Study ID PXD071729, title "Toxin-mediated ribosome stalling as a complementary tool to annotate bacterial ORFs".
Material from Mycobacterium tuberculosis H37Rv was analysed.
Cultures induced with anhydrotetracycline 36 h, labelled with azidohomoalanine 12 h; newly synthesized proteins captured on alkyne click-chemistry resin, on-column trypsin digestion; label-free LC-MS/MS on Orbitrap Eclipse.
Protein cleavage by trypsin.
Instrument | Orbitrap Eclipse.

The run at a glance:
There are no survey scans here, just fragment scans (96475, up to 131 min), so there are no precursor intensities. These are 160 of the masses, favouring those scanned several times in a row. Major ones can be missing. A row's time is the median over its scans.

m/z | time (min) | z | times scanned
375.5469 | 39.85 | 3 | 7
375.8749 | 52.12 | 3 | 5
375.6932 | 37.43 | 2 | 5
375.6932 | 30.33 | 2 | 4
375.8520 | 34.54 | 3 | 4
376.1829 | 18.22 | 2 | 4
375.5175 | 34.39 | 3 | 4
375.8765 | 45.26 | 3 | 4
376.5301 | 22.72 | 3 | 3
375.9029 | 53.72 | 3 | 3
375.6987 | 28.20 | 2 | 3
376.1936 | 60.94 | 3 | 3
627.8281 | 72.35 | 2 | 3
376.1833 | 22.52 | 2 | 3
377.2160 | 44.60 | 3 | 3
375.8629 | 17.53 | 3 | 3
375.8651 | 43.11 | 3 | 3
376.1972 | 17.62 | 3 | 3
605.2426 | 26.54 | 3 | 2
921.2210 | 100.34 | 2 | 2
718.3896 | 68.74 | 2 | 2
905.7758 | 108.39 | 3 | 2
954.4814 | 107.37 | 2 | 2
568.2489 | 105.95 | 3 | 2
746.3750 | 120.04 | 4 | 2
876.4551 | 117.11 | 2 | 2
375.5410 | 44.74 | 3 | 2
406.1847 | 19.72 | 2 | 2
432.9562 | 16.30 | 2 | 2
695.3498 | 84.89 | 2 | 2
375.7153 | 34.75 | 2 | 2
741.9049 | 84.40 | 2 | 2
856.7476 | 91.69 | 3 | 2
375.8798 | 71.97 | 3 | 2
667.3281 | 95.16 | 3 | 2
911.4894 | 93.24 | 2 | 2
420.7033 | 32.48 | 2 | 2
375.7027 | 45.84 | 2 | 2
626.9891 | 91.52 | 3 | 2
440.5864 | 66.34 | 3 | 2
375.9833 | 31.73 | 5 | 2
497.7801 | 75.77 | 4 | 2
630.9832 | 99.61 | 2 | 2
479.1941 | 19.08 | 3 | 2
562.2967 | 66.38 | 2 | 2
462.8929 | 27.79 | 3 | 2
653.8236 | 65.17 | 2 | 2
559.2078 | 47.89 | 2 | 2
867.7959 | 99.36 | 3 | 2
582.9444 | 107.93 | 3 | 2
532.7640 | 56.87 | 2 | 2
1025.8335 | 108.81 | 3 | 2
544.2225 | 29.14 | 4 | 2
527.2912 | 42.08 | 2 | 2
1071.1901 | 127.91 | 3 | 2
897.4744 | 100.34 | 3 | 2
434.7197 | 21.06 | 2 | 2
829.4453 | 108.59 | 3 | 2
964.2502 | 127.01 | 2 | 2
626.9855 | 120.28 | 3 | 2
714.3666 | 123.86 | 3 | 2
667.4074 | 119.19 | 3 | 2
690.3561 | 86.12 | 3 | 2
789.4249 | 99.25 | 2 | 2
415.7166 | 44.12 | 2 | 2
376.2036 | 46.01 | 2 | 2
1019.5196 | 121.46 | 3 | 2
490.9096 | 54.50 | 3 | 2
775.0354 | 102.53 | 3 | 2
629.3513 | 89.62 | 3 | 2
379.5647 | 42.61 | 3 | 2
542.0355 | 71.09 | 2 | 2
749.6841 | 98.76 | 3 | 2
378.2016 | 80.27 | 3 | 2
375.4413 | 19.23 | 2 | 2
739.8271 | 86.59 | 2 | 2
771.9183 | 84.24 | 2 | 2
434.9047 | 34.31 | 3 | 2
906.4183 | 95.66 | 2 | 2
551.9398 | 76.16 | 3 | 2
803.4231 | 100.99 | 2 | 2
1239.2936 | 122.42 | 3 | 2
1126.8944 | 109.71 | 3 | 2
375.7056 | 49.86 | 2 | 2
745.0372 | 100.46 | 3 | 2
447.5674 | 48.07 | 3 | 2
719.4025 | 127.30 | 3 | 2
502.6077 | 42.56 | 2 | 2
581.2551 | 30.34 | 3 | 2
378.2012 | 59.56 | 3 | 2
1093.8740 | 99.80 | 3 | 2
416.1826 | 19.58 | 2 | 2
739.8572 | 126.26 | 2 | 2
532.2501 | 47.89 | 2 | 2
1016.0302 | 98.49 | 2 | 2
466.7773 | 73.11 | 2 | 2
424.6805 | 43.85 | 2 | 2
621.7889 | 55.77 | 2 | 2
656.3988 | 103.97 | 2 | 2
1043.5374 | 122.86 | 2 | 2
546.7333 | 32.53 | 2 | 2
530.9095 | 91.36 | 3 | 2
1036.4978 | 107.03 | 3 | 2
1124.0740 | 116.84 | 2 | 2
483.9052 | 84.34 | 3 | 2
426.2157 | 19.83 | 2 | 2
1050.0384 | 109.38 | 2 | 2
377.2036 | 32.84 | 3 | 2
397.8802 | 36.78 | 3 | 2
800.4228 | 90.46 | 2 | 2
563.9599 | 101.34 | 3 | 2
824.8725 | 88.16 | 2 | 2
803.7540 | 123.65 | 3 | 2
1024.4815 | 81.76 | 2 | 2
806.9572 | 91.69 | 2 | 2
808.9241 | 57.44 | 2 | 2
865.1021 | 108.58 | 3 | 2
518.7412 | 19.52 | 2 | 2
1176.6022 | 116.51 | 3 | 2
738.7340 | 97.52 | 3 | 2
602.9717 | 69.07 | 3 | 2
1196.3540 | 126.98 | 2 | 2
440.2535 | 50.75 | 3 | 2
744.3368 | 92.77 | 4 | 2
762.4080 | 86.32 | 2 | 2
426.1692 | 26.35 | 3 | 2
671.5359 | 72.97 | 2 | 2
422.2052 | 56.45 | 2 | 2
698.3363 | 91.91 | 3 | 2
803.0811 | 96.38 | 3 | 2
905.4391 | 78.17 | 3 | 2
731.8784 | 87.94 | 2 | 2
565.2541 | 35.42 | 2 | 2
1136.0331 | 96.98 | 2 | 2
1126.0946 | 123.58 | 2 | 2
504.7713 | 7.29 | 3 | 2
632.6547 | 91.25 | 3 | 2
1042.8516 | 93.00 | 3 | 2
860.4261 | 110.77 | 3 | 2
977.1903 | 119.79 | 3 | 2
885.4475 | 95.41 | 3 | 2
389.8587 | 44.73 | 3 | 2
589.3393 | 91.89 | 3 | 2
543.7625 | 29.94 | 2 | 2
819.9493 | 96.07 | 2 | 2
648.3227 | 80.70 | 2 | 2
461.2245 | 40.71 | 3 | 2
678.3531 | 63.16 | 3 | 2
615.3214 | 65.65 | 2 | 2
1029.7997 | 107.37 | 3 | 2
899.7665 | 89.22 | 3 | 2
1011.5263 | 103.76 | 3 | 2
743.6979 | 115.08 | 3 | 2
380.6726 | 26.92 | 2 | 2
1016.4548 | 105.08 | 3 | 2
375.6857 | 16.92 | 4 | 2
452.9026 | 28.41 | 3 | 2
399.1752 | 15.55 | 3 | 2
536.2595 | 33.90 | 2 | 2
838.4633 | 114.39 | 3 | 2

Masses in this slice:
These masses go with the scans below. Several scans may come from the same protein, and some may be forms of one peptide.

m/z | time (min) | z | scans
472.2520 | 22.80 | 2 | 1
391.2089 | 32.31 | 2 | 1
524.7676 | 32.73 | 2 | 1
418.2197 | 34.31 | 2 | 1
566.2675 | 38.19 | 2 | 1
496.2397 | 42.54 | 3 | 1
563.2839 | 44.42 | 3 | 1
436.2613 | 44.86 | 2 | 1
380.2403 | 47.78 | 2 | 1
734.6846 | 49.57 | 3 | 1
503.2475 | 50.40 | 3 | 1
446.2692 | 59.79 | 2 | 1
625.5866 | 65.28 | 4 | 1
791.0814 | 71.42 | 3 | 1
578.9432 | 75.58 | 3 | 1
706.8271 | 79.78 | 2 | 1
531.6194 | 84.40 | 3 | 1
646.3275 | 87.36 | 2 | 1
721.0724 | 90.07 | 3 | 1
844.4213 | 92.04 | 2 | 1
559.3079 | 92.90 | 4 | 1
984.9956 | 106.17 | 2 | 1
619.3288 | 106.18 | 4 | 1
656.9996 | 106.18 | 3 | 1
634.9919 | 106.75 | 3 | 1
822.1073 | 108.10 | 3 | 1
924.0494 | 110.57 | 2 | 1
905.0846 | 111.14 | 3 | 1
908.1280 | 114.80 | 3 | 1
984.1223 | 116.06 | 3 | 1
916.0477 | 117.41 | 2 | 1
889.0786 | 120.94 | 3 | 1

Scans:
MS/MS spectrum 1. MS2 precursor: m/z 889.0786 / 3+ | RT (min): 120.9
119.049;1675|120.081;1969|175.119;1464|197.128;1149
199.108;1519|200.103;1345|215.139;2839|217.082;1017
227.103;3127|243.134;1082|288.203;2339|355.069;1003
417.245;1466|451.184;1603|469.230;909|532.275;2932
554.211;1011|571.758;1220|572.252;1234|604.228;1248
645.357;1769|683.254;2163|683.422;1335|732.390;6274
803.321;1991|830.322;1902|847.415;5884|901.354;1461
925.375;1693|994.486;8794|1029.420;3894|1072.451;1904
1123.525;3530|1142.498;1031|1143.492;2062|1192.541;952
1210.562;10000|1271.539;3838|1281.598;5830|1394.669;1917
Matched peaks:
y1 +R	175.119
y2 +L	288.203
y3 +E	417.245
y4 +D	532.275
y5 +I	645.357
y6 +S	732.390
y7 +D	847.415
y8 +F	994.486
y9 +E	1123.525
y10 +S	1210.562
y11 +A	1281.598
y12 +L	1394.669
b2 +EL	243.134
b4 +PE	469.230
b8	925.375
b9 +F	1072.451
b10 +A	1143.492
b11 +Q	1271.539
y10-H2O	1192.541
a2	215.139
internal PE-CO	199.108
internal AQ	200.103
internal SE	217.082
internal PE	227.103
internal PEPDD	554.211
internal PDDEF	604.228
internal PEPDDE	683.254
imm(F)	120.081
Possible sequences:
1) ELPEPDDEFAQLASEFDSIDELR: confident
From: Trigger factor (tig, P9WG55)

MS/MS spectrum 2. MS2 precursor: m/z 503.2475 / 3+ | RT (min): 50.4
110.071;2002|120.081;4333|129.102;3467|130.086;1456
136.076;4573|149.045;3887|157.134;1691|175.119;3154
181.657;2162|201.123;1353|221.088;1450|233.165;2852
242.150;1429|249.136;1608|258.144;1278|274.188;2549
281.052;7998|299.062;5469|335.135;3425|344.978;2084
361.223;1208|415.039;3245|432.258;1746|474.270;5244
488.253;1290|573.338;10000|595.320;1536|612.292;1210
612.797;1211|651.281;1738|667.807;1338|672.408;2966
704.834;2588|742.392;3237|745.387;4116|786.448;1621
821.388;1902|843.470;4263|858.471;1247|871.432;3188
Matched peaks:
y1 +R	175.119
y2 +V	274.188
y3 +S	361.223
y4 +A	432.258
y5 +Y	595.320
y6 +F	742.392
y7 +E	871.432
y11++	612.292
y13++ +GQ	704.834
y12-NH3++	667.807
a2	129.102
internal ASV	258.144
imm(H)	110.071
imm(F)	120.081
imm(Y)	136.076
y11++ iso1	612.797
Possible sequences:
1) VGQASGHEFYASVR: confident
From: GTPase Der (der, P9WNL3)
Another precursor seems to contribute: YGNVVAEVR (2+, m/z 503.77): b3 335.135, y4 474.270, y5 573.338, y6 672.408, y7 786.448, y8 843.470

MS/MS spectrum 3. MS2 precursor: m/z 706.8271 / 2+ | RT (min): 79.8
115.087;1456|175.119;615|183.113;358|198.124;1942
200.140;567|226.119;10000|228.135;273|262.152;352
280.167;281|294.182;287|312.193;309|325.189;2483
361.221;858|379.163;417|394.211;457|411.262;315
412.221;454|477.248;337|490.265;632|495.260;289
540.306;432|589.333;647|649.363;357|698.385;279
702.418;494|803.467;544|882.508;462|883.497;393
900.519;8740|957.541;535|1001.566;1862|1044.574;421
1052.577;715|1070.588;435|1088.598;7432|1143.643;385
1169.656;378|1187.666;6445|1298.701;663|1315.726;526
Matched peaks:
y1 +R	175.119
y2 +S	262.152
Possible sequences:
1) GEYGTYFIGYSR: possible
From: Dye-decolorizing peroxidase (dyp, I6Y4U9), if the peptide is right

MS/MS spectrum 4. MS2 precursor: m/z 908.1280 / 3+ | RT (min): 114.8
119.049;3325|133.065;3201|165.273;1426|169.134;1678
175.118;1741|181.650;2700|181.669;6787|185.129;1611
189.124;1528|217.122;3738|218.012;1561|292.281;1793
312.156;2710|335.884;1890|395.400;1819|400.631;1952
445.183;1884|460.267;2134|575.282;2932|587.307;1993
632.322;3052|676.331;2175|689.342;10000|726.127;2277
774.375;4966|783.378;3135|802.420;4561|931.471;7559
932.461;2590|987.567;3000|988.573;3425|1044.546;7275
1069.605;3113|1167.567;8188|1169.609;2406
Matched peaks:
y1 +R	175.118
y3 +VW	460.267
y5 +GD	632.322
y6 +G	689.342
y7 +L	802.420
y8 +E	931.471
y9 +I	1044.546
b6++	312.156
b12	1167.567
b16++	783.378
b7-H2O	676.331
b12-H2O++	575.282
b16-H2O++	774.375
Possible sequences:
1) SVVHEAAGTTVDPVDSLIELGGDVWR: probable
From: GTPase Der (der, P9WNL3)

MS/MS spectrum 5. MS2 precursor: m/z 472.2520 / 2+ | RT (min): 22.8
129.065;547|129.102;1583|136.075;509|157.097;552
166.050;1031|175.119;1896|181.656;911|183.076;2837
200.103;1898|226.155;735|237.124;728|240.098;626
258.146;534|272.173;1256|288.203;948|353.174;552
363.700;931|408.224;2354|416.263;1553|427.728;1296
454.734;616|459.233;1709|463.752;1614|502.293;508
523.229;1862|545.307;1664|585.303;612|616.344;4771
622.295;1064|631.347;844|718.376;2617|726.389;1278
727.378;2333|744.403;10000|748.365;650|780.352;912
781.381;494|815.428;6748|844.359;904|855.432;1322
Matched peaks:
y1 +R	175.119
y2 +I	288.203
y3 +Q	416.263
y4 +E	545.307
y5 +A	616.344
y6 +Q	744.403
b2 +AQ	200.103
y6-H2O	726.389
y6-NH3	727.378
y6-H2O++	363.700
y7-NH3	855.432
y7-H2O++	427.728
b2-NH3	183.076
Possible sequences:
1) AQQAEQIR: confident
From: Trigger factor (tig, P9WG55)

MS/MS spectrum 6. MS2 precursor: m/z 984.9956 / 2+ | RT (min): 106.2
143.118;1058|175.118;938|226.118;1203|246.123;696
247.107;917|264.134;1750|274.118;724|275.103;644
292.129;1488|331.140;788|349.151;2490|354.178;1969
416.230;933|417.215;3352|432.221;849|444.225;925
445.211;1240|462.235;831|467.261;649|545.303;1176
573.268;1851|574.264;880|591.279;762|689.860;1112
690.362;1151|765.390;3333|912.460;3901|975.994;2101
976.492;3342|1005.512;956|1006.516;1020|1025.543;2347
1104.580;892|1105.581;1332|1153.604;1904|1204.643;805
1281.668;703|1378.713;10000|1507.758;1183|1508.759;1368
Matched peaks:
y1 +R	175.118
y3 +QE	432.221
y4 +L	545.303
y6 +GY	765.390
y7 +F	912.460
y8 +L	1025.543
y9 +Q	1153.604
y10 +Q	1281.668
y11 +P	1378.713
y11++	689.860
y12 +E	1507.758
b2 +QY	292.129
b3 +G	349.151
b4 +I	462.235
b5 +E	591.279
y5-H2O	690.362
b2-H2O	274.118
b2-NH3	275.103
b3-H2O	331.140
b4-H2O	444.225
b4-NH3	445.211
b5-H2O	573.268
a2	264.134
parent-H2O++	975.994
internal PQ	226.118
internal PQQ	354.178
internal PQQL	467.261
parent-H2O++ iso1	976.492
y12 iso1	1508.759
Possible sequences:
1) QYGIEPQQLFGYLQER: confident
From: Trigger factor (tig, P9WG55)

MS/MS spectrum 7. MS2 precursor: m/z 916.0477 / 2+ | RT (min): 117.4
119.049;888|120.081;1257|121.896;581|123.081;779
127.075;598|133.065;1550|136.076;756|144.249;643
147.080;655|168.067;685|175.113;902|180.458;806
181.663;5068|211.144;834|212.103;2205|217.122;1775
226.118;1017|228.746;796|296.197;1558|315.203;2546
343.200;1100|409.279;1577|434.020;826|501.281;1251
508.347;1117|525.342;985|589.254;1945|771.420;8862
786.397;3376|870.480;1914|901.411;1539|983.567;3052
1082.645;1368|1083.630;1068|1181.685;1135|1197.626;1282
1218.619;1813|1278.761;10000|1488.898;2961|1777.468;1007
Matched peaks:
y7	771.420
y8 +V	870.480
y9 +L	983.567
y10 +V	1082.645
y11 +V	1181.685
y12 +P	1278.761
y14 +PL	1488.898
b4	343.200
b3-H2O	212.103
a4	315.203
internal LP	211.144
internal PVV	296.197
internal LPVV	409.279
internal PVVLV	508.347
Possible sequences:
1) ATGLPLPVVLVPPMALSR: probable
From: Decaprenylphosphoryl-5-phosphoribose phosphatase (Rv3807c, P9WI53)

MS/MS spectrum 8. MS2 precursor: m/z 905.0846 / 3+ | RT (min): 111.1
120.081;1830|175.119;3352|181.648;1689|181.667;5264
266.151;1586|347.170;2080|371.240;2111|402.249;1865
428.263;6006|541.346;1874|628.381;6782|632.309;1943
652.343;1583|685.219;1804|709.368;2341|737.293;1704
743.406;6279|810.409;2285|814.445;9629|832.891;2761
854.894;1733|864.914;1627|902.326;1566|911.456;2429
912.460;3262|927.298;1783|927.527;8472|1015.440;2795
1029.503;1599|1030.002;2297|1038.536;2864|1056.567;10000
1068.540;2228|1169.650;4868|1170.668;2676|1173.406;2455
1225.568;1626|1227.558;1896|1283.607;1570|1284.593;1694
Matched peaks: none
Possible sequences: unassigned

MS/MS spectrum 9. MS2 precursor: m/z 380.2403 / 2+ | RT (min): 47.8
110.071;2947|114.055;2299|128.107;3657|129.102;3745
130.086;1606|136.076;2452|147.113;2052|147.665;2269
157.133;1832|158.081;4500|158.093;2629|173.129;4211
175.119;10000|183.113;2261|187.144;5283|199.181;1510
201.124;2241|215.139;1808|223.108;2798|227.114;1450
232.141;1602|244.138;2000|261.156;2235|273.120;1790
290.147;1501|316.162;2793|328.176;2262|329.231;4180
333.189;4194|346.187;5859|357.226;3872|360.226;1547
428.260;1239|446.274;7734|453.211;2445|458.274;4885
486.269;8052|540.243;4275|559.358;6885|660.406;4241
Matched peaks:
y1 +R	175.119
y2 +G	232.141
y3 +T	333.189
y4 +L	446.274
y5 +I	559.358
y6 +T	660.406
b2 +VT	201.124
y1-NH3	158.093
y3-NH3	316.162
y4-H2O	428.260
b2-H2O	183.113
a2	173.129
Possible sequences:
1) VTILTGR: confident
From: ESX-1 secretion system protein EccD1 (eccD1, P9WNQ7)
Another precursor seems to contribute: RSLELSYDR (3+, m/z 380.20): y2 290.147, b3 357.226, y3 453.211, b4 486.269, y4 540.243

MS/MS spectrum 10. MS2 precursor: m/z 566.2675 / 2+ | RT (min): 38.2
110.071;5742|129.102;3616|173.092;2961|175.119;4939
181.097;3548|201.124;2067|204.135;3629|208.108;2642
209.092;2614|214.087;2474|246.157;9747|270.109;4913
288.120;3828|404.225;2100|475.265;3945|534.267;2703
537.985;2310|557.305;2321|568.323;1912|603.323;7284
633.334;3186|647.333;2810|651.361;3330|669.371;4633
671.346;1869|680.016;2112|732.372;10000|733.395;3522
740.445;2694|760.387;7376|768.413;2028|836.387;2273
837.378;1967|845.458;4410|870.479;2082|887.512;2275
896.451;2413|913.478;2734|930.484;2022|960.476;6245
Matched peaks:
y2 +GK	204.135
y7	733.395
y1-H2O	129.102
parent-CH4SO++	534.267
imm(H)	110.071
Possible sequences:
1) HNM(+15.99)PFGEVGK: possible
From: Dye-decolorizing peroxidase (dyp, I6Y4U9), if the peptide is right
Another precursor seems to contribute: ATDLEQATGAR (2+, m/z 566.78): b2 173.092, y1 175.119, y2 246.157, b3 288.120, y4 404.225, y5 475.265, y6 603.323, y9 960.476

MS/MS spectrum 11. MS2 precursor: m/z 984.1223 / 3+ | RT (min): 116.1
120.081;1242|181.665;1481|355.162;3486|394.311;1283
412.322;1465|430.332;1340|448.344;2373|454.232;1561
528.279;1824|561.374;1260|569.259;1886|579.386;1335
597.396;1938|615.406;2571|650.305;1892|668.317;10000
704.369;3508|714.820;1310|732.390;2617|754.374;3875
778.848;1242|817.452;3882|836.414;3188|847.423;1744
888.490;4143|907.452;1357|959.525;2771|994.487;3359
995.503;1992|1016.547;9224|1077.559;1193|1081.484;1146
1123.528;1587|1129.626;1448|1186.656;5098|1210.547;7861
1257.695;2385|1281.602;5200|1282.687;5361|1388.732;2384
Relative to scan 1, the neutral mass is about 285.13 Da heavier. Recurring here: scan 1's y6, y7, y8, y9 and y11. Shifted by that mass: that scan's b4 to 754.374 (b6 here).
Matched peaks:
y6	732.390
y7 +D	847.423
y8 +F	994.487
y9 +E	1123.528
y11 +AS	1281.602
b4	528.279
b6 +PE	754.374
b9 +PDD	1081.484
b12++ +EFA	714.820
b13++ +Q	778.848
imm(F)	120.081
Possible sequences:
1) ERELPEPDDEFAQLASEFDSIDELR: probable
From: Trigger factor (tig, P9WG55)
Another precursor seems to contribute: VDPAADPAVAGLLGC(+57.02)GVMAGLGAAINTGGVTR (3+, m/z 984.51): b5 454.232, b6 569.259, y7 704.369, y8 817.452, b9 836.414, y9 888.490, b10 907.452, y10 959.525, y11 1016.547, b12 1077.559, y13 1186.656, y14 1257.695, y15 1388.732

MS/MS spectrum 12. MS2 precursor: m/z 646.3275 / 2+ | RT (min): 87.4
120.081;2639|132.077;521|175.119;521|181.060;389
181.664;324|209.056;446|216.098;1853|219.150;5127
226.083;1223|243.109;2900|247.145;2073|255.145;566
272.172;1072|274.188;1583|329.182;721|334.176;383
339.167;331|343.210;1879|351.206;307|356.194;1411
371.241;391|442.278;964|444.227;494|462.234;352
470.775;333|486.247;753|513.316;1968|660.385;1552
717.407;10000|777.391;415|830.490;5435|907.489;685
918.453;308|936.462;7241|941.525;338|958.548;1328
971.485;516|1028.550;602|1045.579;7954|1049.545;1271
Matched peaks:
y1 +R	175.119
y2 +V	274.188
y8	936.462
y9 +L	1049.545
b2 +NQ	243.109
b3 +L	356.194
y8-H2O	918.453
b2-NH3	226.083
b3-NH3	339.167
imm(F)	120.081
Possible sequences:
1) NQLPTMFADVR: probable
From: Trigger factor (tig, P9WG55)
Another precursor seems to contribute: FVSQLGFAVAPR (2+, m/z 646.36): b2 247.145, y2 272.172, b3 334.176, y3 343.210, y4 442.278, b4 462.234, y5 513.316, y6 660.385, y7 717.407, y8 830.490, y9 958.548, y10 1045.579

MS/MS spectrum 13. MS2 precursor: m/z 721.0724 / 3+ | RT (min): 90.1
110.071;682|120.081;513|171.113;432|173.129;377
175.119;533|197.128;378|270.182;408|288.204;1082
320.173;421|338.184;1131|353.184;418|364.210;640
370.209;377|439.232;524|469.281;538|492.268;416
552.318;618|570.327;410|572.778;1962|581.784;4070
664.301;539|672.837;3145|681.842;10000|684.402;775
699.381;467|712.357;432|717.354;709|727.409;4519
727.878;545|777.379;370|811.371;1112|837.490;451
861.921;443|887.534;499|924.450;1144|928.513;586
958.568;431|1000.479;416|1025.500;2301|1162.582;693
Matched peaks:
y1 +R	175.119
y2 +L	288.204
y7	727.409
y7++	364.210
b2 +IG	171.113
b4 +AQ	370.209
b5 +V	469.281
b6 +T	570.327
b9 +PIG	837.490
b4-NH3	353.184
b6-H2O	552.318
Possible sequences:
1) IGAQVTPIGPAGATTVPAGVDLR: probable
From: Protein PafB (pafB, P9WIM1)

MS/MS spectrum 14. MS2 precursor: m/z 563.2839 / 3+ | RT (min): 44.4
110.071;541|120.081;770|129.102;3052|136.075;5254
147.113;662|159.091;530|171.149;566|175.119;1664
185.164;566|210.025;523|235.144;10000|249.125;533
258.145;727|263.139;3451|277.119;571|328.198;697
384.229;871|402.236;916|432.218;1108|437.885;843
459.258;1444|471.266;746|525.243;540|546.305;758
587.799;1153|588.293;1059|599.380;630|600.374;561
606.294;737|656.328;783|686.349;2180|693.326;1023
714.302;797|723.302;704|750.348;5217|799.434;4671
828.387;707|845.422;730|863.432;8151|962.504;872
Matched peaks: none
Possible sequences: unassigned

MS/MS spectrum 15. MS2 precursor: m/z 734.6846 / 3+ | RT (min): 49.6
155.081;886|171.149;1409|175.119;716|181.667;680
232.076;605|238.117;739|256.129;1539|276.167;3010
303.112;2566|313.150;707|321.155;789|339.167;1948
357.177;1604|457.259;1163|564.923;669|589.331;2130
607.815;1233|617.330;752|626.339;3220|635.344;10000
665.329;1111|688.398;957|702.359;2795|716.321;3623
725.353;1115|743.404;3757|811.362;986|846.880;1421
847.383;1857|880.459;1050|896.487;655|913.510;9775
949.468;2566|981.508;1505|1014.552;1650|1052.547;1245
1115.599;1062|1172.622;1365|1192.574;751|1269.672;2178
Matched peaks: none
Possible sequences: not identified
A peptide near this m/z would explain some peaks: VVPGTTPQVGQGTVK (2+, m/z 734.41): y6 589.331, y7 688.398, y9 913.510, y10 1014.552, y11 1115.599, y12 1172.622, y13 1269.672

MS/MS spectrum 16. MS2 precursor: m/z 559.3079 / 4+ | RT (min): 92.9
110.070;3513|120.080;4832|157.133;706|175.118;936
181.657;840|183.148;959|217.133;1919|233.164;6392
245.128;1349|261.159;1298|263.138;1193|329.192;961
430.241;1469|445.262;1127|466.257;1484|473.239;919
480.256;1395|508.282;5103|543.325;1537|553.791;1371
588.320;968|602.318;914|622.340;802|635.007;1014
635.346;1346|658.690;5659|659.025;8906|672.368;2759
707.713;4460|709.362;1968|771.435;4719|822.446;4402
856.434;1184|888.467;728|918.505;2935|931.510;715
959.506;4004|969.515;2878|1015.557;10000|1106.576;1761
Matched peaks:
y1 +R	175.118
y3 +GP	329.192
y4 +T	430.241
y5 +L	543.325
y6 +E	672.368
y7 +V	771.435
y8 +F	918.505
y9 +P	1015.557
y9++	508.282
y17+++	635.007
y18+++ +A	658.690
y19+++ +F	707.713
b2 +LF	261.159
b9	969.515
a2	233.164
internal PF-CO	217.133
internal PF	245.128
internal PFVE	473.239
imm(H)	110.070
imm(F)	120.080
y17+++ iso1	635.346
y18+++ iso1	659.025
Possible sequences:
1) LFAGPRPTELHPFVELTGPR: probable
From: Dye-decolorizing peroxidase (dyp, I6Y4U9)

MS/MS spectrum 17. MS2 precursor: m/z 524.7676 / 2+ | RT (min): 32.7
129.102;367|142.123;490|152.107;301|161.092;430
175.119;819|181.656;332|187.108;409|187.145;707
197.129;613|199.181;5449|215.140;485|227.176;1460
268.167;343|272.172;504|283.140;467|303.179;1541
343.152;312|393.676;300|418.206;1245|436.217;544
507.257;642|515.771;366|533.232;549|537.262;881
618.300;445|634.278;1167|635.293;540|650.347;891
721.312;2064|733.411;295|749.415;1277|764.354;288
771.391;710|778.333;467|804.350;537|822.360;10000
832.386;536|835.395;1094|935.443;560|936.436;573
Matched peaks:
y1 +R	175.119
y3 +AG	303.179
y4 +D	418.206
y5 +D	533.232
y6 +T	634.278
y7 +S	721.312
y8 +T	822.360
y9 +I	935.443
b2 +LI	227.176
y8-H2O	804.350
a2	199.181
internal IT-CO	187.145
internal IT-H2O	197.129
internal IT	215.140
Possible sequences:
1) LITSTDDAGR: confident
From: 3'-5' exoribonuclease Rv2179c (Rv2179c, P9WJ73)

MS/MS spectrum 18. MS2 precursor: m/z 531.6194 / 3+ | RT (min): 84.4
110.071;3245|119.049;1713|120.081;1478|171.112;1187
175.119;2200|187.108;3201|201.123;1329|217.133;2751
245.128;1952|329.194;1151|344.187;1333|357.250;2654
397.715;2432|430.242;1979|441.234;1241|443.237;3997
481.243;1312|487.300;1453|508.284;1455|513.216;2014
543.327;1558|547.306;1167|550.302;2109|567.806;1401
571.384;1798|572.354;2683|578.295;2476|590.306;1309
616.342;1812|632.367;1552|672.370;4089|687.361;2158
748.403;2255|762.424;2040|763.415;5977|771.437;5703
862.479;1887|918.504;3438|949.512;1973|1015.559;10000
Relative to scan 16, this peptide measures about 641.37 Da lighter. The peaks in common include scan 16's y3, y4, y5, y6, y7, y8, y9 and y9++.
Matched peaks:
y1 +R	175.119
y3 +GP	329.194
y4 +T	430.242
y5 +L	543.327
y6 +E	672.370
y7 +V	771.437
y8 +F	918.504
y9 +P	1015.559
y9++	508.284
y13++	748.403
b4	441.234
b5 +H	578.295
y10-H2O++	567.806
a2	171.112
a5	550.302
internal PF-CO	217.133
internal PF	245.128
internal TELH	481.243
imm(H)	110.071
imm(F)	120.081
Possible sequences:
1) PTELHPFVELTGPR: confident
From: Dye-decolorizing peroxidase (dyp, I6Y4U9)

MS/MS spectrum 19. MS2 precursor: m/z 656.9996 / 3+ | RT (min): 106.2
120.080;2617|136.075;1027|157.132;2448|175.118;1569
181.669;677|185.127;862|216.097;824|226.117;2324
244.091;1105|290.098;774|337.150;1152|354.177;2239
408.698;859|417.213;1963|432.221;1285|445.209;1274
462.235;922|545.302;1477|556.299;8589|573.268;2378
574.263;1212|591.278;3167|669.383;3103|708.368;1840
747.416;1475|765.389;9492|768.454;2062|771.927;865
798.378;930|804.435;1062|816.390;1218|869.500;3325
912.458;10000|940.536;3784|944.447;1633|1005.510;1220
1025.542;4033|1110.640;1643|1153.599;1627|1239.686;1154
Same neutral mass as scan 6, in a different charge state and at about the same time. Shared peaks include scan 6's b5, y1, y3, y4, y6, y7, y8 and y9.
Matched peaks:
y1 +R	175.118
y3 +QE	432.221
y4 +L	545.302
y5 +Y	708.368
y6 +G	765.389
y7 +F	912.458
y8 +L	1025.542
y9 +Q	1153.599
b4	462.235
b5 +E	591.278
b7 +PQ	816.390
b8 +Q	944.447
b4-NH3	445.209
b5-H2O	573.268
b7-H2O	798.378
internal PQ	226.117
internal PQQ	354.177
imm(F)	120.080
imm(Y)	136.075
Possible sequences:
1) QYGIEPQQLFGYLQER: confident
From: Trigger factor (tig, P9WG55)
Another precursor seems to contribute: ALNEFGVEGLATVIPFHR (3+, m/z 657.36): b2 185.127, y4 556.299, y5 669.383, y6 768.454, y7 869.500, y8 940.536, y10 1110.640, y11 1239.686

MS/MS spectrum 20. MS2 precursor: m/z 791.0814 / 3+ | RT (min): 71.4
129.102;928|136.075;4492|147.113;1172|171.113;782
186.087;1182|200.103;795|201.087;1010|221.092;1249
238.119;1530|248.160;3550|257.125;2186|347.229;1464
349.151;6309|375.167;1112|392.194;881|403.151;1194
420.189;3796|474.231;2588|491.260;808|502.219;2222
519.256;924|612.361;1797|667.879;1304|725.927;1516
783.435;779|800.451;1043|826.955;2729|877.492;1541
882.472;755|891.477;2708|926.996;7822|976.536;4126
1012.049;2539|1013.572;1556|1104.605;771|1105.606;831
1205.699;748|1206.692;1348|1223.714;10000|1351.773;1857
Matched peaks:
y1 +K	147.113
y2 +T	248.160
y3 +V	347.229
y7	800.451
y9 +GR	1013.572
y11 +PL	1223.714
y11++	612.361
y12 +Q	1351.773
y13++ +V	725.927
y14++ +D	783.435
y15++ +S	826.955
y16++ +E	891.477
y17++ +A	926.996
y18++ +V	976.536
y19++ +A	1012.049
b2 +YG	221.092
b3 +Q	349.151
b4 +A	420.189
b5 +V	519.256
y1-H2O	129.102
y11-H2O	1205.699
y11-NH3	1206.692
y12-NH3++	667.879
y16-H2O++	882.472
a4	392.194
a5	491.260
internal AV	171.113
internal GQ	186.087
internal QA	200.103
internal AE	201.087
internal GQA	257.125
imm(Y)	136.075
Possible sequences:
1) YGQAVAESDVQPLGRPNIEVTK: confident
From: Trigger factor (tig, P9WG55)

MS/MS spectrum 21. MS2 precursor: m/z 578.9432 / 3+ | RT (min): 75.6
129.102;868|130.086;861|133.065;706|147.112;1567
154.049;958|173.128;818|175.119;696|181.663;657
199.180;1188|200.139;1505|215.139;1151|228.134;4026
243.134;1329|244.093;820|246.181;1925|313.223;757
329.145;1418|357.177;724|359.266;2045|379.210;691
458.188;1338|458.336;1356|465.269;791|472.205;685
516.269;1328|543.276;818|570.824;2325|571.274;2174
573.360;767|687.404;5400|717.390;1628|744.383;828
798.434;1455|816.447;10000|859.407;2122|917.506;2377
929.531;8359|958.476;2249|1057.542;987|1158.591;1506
Matched peaks:
y1 +R	175.119
y3 +GF	379.210
y4 +H	516.269
y6 +EV	744.383
y7 +D	859.407
y8 +V	958.476
y9 +V	1057.542
y10 +T	1158.591
Possible sequences:
1) SM(+15.99)GDAVTVVDEVHGFR: probable
From: Dye-decolorizing peroxidase (dyp, I6Y4U9)
Another precursor seems to contribute: GGILENDVIVK (2+, m/z 578.83): y1 147.112, b3 228.134, y2 246.181, y3 359.266, y4 458.336, y5 573.360, y6 687.404, y7 816.447, y8 929.531

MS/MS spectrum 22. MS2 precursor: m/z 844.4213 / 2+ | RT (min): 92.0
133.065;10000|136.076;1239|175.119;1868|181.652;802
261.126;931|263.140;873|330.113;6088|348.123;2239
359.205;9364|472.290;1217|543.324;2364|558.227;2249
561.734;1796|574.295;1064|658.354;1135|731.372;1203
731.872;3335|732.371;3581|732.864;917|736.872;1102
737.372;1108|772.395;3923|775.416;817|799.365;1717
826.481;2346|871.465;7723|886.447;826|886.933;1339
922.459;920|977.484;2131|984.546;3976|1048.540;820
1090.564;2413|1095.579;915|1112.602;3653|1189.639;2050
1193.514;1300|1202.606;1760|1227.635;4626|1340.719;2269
Matched peaks:
y1 +R	175.119
y3 +PS	359.205
y4 +L	472.290
y5 +A	543.324
y6 +D	658.354
y7 +N	772.395
y8 +V	871.465
y9 +I	984.546
y10 +Q	1112.602
y11 +D	1227.635
y12 +L	1340.719
b3 +EAM(+15.99)	348.123
y10-NH3	1095.579
b3-H2O	330.113
b5-H2O	558.227
b7-H2O	799.365
internal M(+15.99)L	261.126
Possible sequences:
1) EAM(+15.99)LDQIVNDALPSR: confident
From: Trigger factor (tig, P9WG55)
Another precursor seems to contribute: EGAEIVISDIDEATVK (2+, m/z 844.93): y7 775.416, y9 977.484, y10 1090.564, y11 1189.639

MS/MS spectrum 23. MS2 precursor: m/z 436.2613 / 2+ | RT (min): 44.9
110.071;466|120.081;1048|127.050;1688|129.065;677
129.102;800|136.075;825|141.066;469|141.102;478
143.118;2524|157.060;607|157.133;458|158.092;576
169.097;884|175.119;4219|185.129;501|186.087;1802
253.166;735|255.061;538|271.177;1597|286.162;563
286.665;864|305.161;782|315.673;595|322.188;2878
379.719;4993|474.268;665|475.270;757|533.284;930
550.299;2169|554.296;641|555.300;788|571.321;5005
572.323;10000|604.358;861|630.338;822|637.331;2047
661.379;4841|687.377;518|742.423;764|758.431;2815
Matched peaks:
y5	604.358
y6 +G	661.379
y7 +P	758.431
y7++	379.719
y1-H2O	129.102
internal PGFRP	555.300
imm(F)	120.081
Possible sequences:
1) LPGFRPGK: probable
From: Trigger factor (tig, P9WG55)

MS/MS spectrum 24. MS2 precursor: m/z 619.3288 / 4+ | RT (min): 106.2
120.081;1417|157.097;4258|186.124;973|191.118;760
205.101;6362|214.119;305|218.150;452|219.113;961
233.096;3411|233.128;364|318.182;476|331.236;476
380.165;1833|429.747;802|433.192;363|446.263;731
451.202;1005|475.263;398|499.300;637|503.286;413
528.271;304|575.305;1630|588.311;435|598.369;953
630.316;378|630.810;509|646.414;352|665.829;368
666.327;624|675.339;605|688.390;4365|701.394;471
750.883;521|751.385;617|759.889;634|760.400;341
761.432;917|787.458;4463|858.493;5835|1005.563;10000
Matched peaks: none
Possible sequences: unassigned

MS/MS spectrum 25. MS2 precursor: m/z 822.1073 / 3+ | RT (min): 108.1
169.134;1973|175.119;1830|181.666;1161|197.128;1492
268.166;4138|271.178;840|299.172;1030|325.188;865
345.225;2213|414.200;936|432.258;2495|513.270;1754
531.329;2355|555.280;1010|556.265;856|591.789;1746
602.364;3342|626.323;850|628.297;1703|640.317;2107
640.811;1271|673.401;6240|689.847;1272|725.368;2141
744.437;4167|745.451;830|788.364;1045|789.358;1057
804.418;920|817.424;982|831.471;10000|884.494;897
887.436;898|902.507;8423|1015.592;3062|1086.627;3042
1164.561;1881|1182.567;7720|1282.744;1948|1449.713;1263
Matched peaks:
y1 +R	175.119
y3 +GL	345.225
y4 +S	432.258
y5 +V	531.329
y6 +A	602.364
y7 +A	673.401
y8 +A	744.437
y9 +S	831.471
y10 +A	902.507
y11 +I	1015.592
y12 +A	1086.627
y14 +PV	1282.744
b4	299.172
b5 +D	414.200
b6 +V	513.270
b7 +D	628.297
b13	1182.567
b16 +PVA	1449.713
y2-NH3	271.178
y10-H2O	884.494
b13-H2O	1164.561
internal PV-CO	169.134
internal PV	197.128
internal APV	268.166
internal GAPV	325.188
internal PLDTGA	555.280
Possible sequences:
1) AAGVDVDPLDTGAPVAIASAAAVSGLR: confident
From: Protein PafB (pafB, P9WIM1)

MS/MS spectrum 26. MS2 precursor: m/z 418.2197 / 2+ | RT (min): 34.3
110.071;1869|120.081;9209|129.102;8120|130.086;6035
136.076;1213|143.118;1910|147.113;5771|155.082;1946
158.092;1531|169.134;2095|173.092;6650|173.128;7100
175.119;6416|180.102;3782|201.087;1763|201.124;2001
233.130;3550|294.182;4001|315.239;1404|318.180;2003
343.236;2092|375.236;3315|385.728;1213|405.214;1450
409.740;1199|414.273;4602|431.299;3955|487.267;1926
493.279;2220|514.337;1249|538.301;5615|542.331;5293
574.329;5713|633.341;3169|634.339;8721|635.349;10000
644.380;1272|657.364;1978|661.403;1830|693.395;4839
Matched peaks:
y1 +R	175.119
y3 +TV	375.236
y4 +Y	538.301
y5 +P	635.349
y5++	318.180
b2 +AE	201.087
y1-NH3	158.092
a2	173.092
imm(Y)	136.076
Possible sequences:
1) AEPYTVR: probable
From: Protein PafB (pafB, P9WIM1)

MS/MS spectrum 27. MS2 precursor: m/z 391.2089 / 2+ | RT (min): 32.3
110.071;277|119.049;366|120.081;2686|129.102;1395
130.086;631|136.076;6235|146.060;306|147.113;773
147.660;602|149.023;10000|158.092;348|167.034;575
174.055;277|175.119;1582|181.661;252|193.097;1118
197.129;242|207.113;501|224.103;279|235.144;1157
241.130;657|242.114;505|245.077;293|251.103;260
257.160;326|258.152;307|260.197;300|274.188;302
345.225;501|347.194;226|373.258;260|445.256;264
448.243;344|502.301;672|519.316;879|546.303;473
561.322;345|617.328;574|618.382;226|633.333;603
Matched peaks:
y1 +K	147.113
y3 +AE	347.194
y4 +T	448.243
y5 +I	561.322
y1-H2O	129.102
y1-NH3	130.086
a2	193.097
imm(Y)	136.076
Possible sequences:
1) GYITAEK: confident
From: Protein PafB (pafB, P9WIM1)

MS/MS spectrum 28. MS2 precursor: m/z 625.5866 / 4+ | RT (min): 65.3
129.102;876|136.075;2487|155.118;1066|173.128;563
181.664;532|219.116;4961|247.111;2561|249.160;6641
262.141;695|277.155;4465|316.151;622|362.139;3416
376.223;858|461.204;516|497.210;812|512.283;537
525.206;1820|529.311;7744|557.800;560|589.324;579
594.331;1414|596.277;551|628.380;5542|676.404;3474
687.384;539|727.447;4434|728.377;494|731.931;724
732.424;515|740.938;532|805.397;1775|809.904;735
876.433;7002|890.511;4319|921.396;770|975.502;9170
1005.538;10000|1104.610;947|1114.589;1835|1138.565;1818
Matched peaks:
y12++	676.404
y16+++	594.331
b9	921.396
y1-H2O	129.102
y13-NH3++	731.931
imm(Y)	136.075
Possible sequences:
1) YGQAVAESDVQPLGRPNIEVTKK: possible
From: Trigger factor (tig, P9WG55), if the peptide is right

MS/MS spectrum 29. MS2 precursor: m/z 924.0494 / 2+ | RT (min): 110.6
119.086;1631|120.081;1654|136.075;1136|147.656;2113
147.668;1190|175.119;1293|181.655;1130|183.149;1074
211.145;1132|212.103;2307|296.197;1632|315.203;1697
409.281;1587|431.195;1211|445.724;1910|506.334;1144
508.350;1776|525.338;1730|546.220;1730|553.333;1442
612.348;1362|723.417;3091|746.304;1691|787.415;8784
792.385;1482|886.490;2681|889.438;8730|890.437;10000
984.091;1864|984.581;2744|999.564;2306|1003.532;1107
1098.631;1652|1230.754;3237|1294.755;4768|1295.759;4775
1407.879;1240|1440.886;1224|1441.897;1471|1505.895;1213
Compared with scan 7, this peptide measures about 16.00 Da heavier. Shifted by that mass: scan 7's y7 to 787.415, y8 to 886.490, y9 to 999.564, y10 to 1098.631, y12 to 1294.755.
Matched peaks:
y1 +R	175.119
y7	787.415
y8 +V	886.490
y9 +L	999.564
y10 +V	1098.631
y12 +PV	1294.755
b6	553.333
y7-CH4SO	723.417
y12-CH4SO	1230.754
y14-CH4SO	1440.886
b3-H2O	212.103
a6	525.338
internal PVV	296.197
internal LPVV	409.281
internal PLPVV	506.334
internal PVVLV	508.350
y12 iso1	1295.759
y14-CH4SO iso1	1441.897
Possible sequences:
1) ATGLPLPVVLVPPM(+15.99)ALSR: probable
From: Decaprenylphosphoryl-5-phosphoribose phosphatase (Rv3807c, P9WI53)

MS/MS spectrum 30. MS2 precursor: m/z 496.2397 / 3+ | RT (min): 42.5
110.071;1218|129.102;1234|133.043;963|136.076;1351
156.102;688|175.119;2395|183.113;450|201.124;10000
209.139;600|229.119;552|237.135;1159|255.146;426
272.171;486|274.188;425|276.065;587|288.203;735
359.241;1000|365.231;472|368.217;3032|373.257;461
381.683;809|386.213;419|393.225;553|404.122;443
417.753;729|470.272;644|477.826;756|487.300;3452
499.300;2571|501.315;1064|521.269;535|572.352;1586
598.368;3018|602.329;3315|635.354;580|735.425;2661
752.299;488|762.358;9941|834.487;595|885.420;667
Matched peaks:
y1 +R	175.119
y2 +V	274.188
y3 +V	373.257
y4 +Q	501.315
y5 +A	572.352
y6 +Y	735.425
y6++	368.217
b7	752.299
imm(H)	110.071
imm(Y)	136.076
Possible sequences:
1) EHNGADQYAQVVR: confident
From: Methyltransferase type 11 domain-containing protein (Rv1597, O06593)
Another precursor seems to contribute: DIC(+57.02)DQAIR (2+, m/z 495.74): b2 229.119, y2 288.203, y3 359.241, y4 487.300, y5 602.329, y6 762.358

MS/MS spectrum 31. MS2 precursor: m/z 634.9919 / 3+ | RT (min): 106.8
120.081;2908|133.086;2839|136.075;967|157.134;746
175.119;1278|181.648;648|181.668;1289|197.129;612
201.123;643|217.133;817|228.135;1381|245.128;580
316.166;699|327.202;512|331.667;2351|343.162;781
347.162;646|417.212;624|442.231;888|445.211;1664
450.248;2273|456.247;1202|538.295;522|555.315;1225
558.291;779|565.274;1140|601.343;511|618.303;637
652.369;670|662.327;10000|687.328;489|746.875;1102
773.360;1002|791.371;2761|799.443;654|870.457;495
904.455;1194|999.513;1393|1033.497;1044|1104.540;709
Matched peaks:
y1 +R	175.119
y3 +FQ	450.248
y4 +D	565.274
y5 +P	662.327
y5++	331.667
y6 +E	791.371
y7 +L	904.455
y8 +E	1033.497
y9 +A	1104.540
b2 +IN	228.135
b3 +V	327.202
b4 +E	456.247
b5 +V	555.315
b6 +P	652.369
b7 +F	799.443
b9 +AE	999.513
y6-H2O	773.360
internal VP	197.129
internal PF-CO	217.133
internal PF	245.128
internal PFA	316.166
internal NVE	343.162
internal NVEV	442.231
internal PFAE	445.211
internal PFAEL	558.291
imm(F)	120.081
Possible sequences:
1) INVEVPFAELEPDFQR: confident
From: Trigger factor (tig, P9WG55)

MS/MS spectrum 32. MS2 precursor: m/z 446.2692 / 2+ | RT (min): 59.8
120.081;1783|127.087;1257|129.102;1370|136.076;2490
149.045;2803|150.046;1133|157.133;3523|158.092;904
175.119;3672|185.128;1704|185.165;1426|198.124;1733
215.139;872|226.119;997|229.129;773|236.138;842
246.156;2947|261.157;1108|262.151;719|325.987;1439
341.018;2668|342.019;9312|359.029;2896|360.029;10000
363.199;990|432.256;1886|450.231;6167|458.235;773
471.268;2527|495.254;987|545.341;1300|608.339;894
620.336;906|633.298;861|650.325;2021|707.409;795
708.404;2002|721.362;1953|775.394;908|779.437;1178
Matched peaks:
y2 +NK	261.157
y4 +AY	495.254
y5 +L	608.339
y6 +V	707.409
b2 +AL	185.128
y1-H2O	129.102
a2	157.133
imm(Y)	136.076
Possible sequences:
1) ALVLAYNK: probable
From: GTPase Der (der, P9WNL3)

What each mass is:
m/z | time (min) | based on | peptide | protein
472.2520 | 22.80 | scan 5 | AQQAEQIR | tig
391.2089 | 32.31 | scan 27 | GYITAEK | pafB
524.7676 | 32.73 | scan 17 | LITSTDDAGR | Rv2179c
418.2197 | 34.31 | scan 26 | AEPYTVR | pafB
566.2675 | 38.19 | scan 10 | HNM(+15.99)PFGEVGK (uncertain) | dyp, if the peptide is right
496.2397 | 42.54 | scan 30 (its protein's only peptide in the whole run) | EHNGADQYAQVVR | Methyltransferase type 11 domain-containing protein (O06593) (rests on one peptide)
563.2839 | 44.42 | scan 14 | unassigned | -
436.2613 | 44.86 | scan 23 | LPGFRPGK | tig
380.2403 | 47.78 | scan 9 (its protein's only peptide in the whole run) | VTILTGR | eccD1 (rests on one peptide)
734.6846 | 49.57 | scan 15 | unassigned | -
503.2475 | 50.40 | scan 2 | VGQASGHEFYASVR | der
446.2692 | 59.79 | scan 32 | ALVLAYNK | der
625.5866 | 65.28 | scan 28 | YGQAVAESDVQPLGRPNIEVTKK (uncertain) | tig, if the peptide is right
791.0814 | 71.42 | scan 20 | YGQAVAESDVQPLGRPNIEVTK | tig
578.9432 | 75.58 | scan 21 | SM(+15.99)GDAVTVVDEVHGFR | dyp
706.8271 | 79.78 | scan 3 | GEYGTYFIGYSR (uncertain) | dyp, if the peptide is right
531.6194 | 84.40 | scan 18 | PTELHPFVELTGPR | dyp
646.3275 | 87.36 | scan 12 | NQLPTMFADVR | tig
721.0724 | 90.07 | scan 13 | IGAQVTPIGPAGATTVPAGVDLR | pafB
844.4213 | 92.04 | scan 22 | EAM(+15.99)LDQIVNDALPSR | tig
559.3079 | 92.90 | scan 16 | LFAGPRPTELHPFVELTGPR | dyp
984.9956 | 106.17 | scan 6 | QYGIEPQQLFGYLQER | tig
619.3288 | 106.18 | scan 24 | unassigned | -
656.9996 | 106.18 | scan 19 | QYGIEPQQLFGYLQER | tig
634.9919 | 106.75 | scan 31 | INVEVPFAELEPDFQR | tig
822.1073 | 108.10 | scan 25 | AAGVDVDPLDTGAPVAIASAAAVSGLR | pafB
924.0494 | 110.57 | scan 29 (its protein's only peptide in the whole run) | ATGLPLPVVLVPPM(+15.99)ALSR | Rv3807c (rests on one peptide)
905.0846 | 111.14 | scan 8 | unassigned | -
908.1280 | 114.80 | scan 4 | SVVHEAAGTTVDPVDSLIELGGDVWR | der
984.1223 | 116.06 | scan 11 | ERELPEPDDEFAQLASEFDSIDELR | tig
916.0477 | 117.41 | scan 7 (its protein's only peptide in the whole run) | ATGLPLPVVLVPPMALSR | Rv3807c (rests on one peptide)
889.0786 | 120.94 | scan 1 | ELPEPDDEFAQLASEFDSIDELR | tig

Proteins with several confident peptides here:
- Scans 1, 5, 6, 11, 12, 19, 20, 22, 23 and 31: 9 peptides of Trigger factor (tig, P9WG55). These scans cover residues 15-30, 41-48, 61-97, 239-263, 276-283 and 383-409 of its 466 residues. Scan 28 may belong here too.
- Scans 2, 4 and 32: 3 peptides of GTPase Der (der, P9WNL3). These scans cover residues 225-250, 261-274 and 312-319 of its 463 residues.
- Scans 13, 25, 26 and 27: 4 peptides of Protein PafB (pafB, P9WIM1). These scans cover residues 21-27, 123-149, 177-183 and 217-239 of its 332 residues.
- Scans 16, 18 and 21: 3 peptides of Dye-decolorizing peroxidase (dyp, I6Y4U9). These scans cover residues 71-90 and 122-137 of its 335 residues. Scans 3 and 10 may belong here too.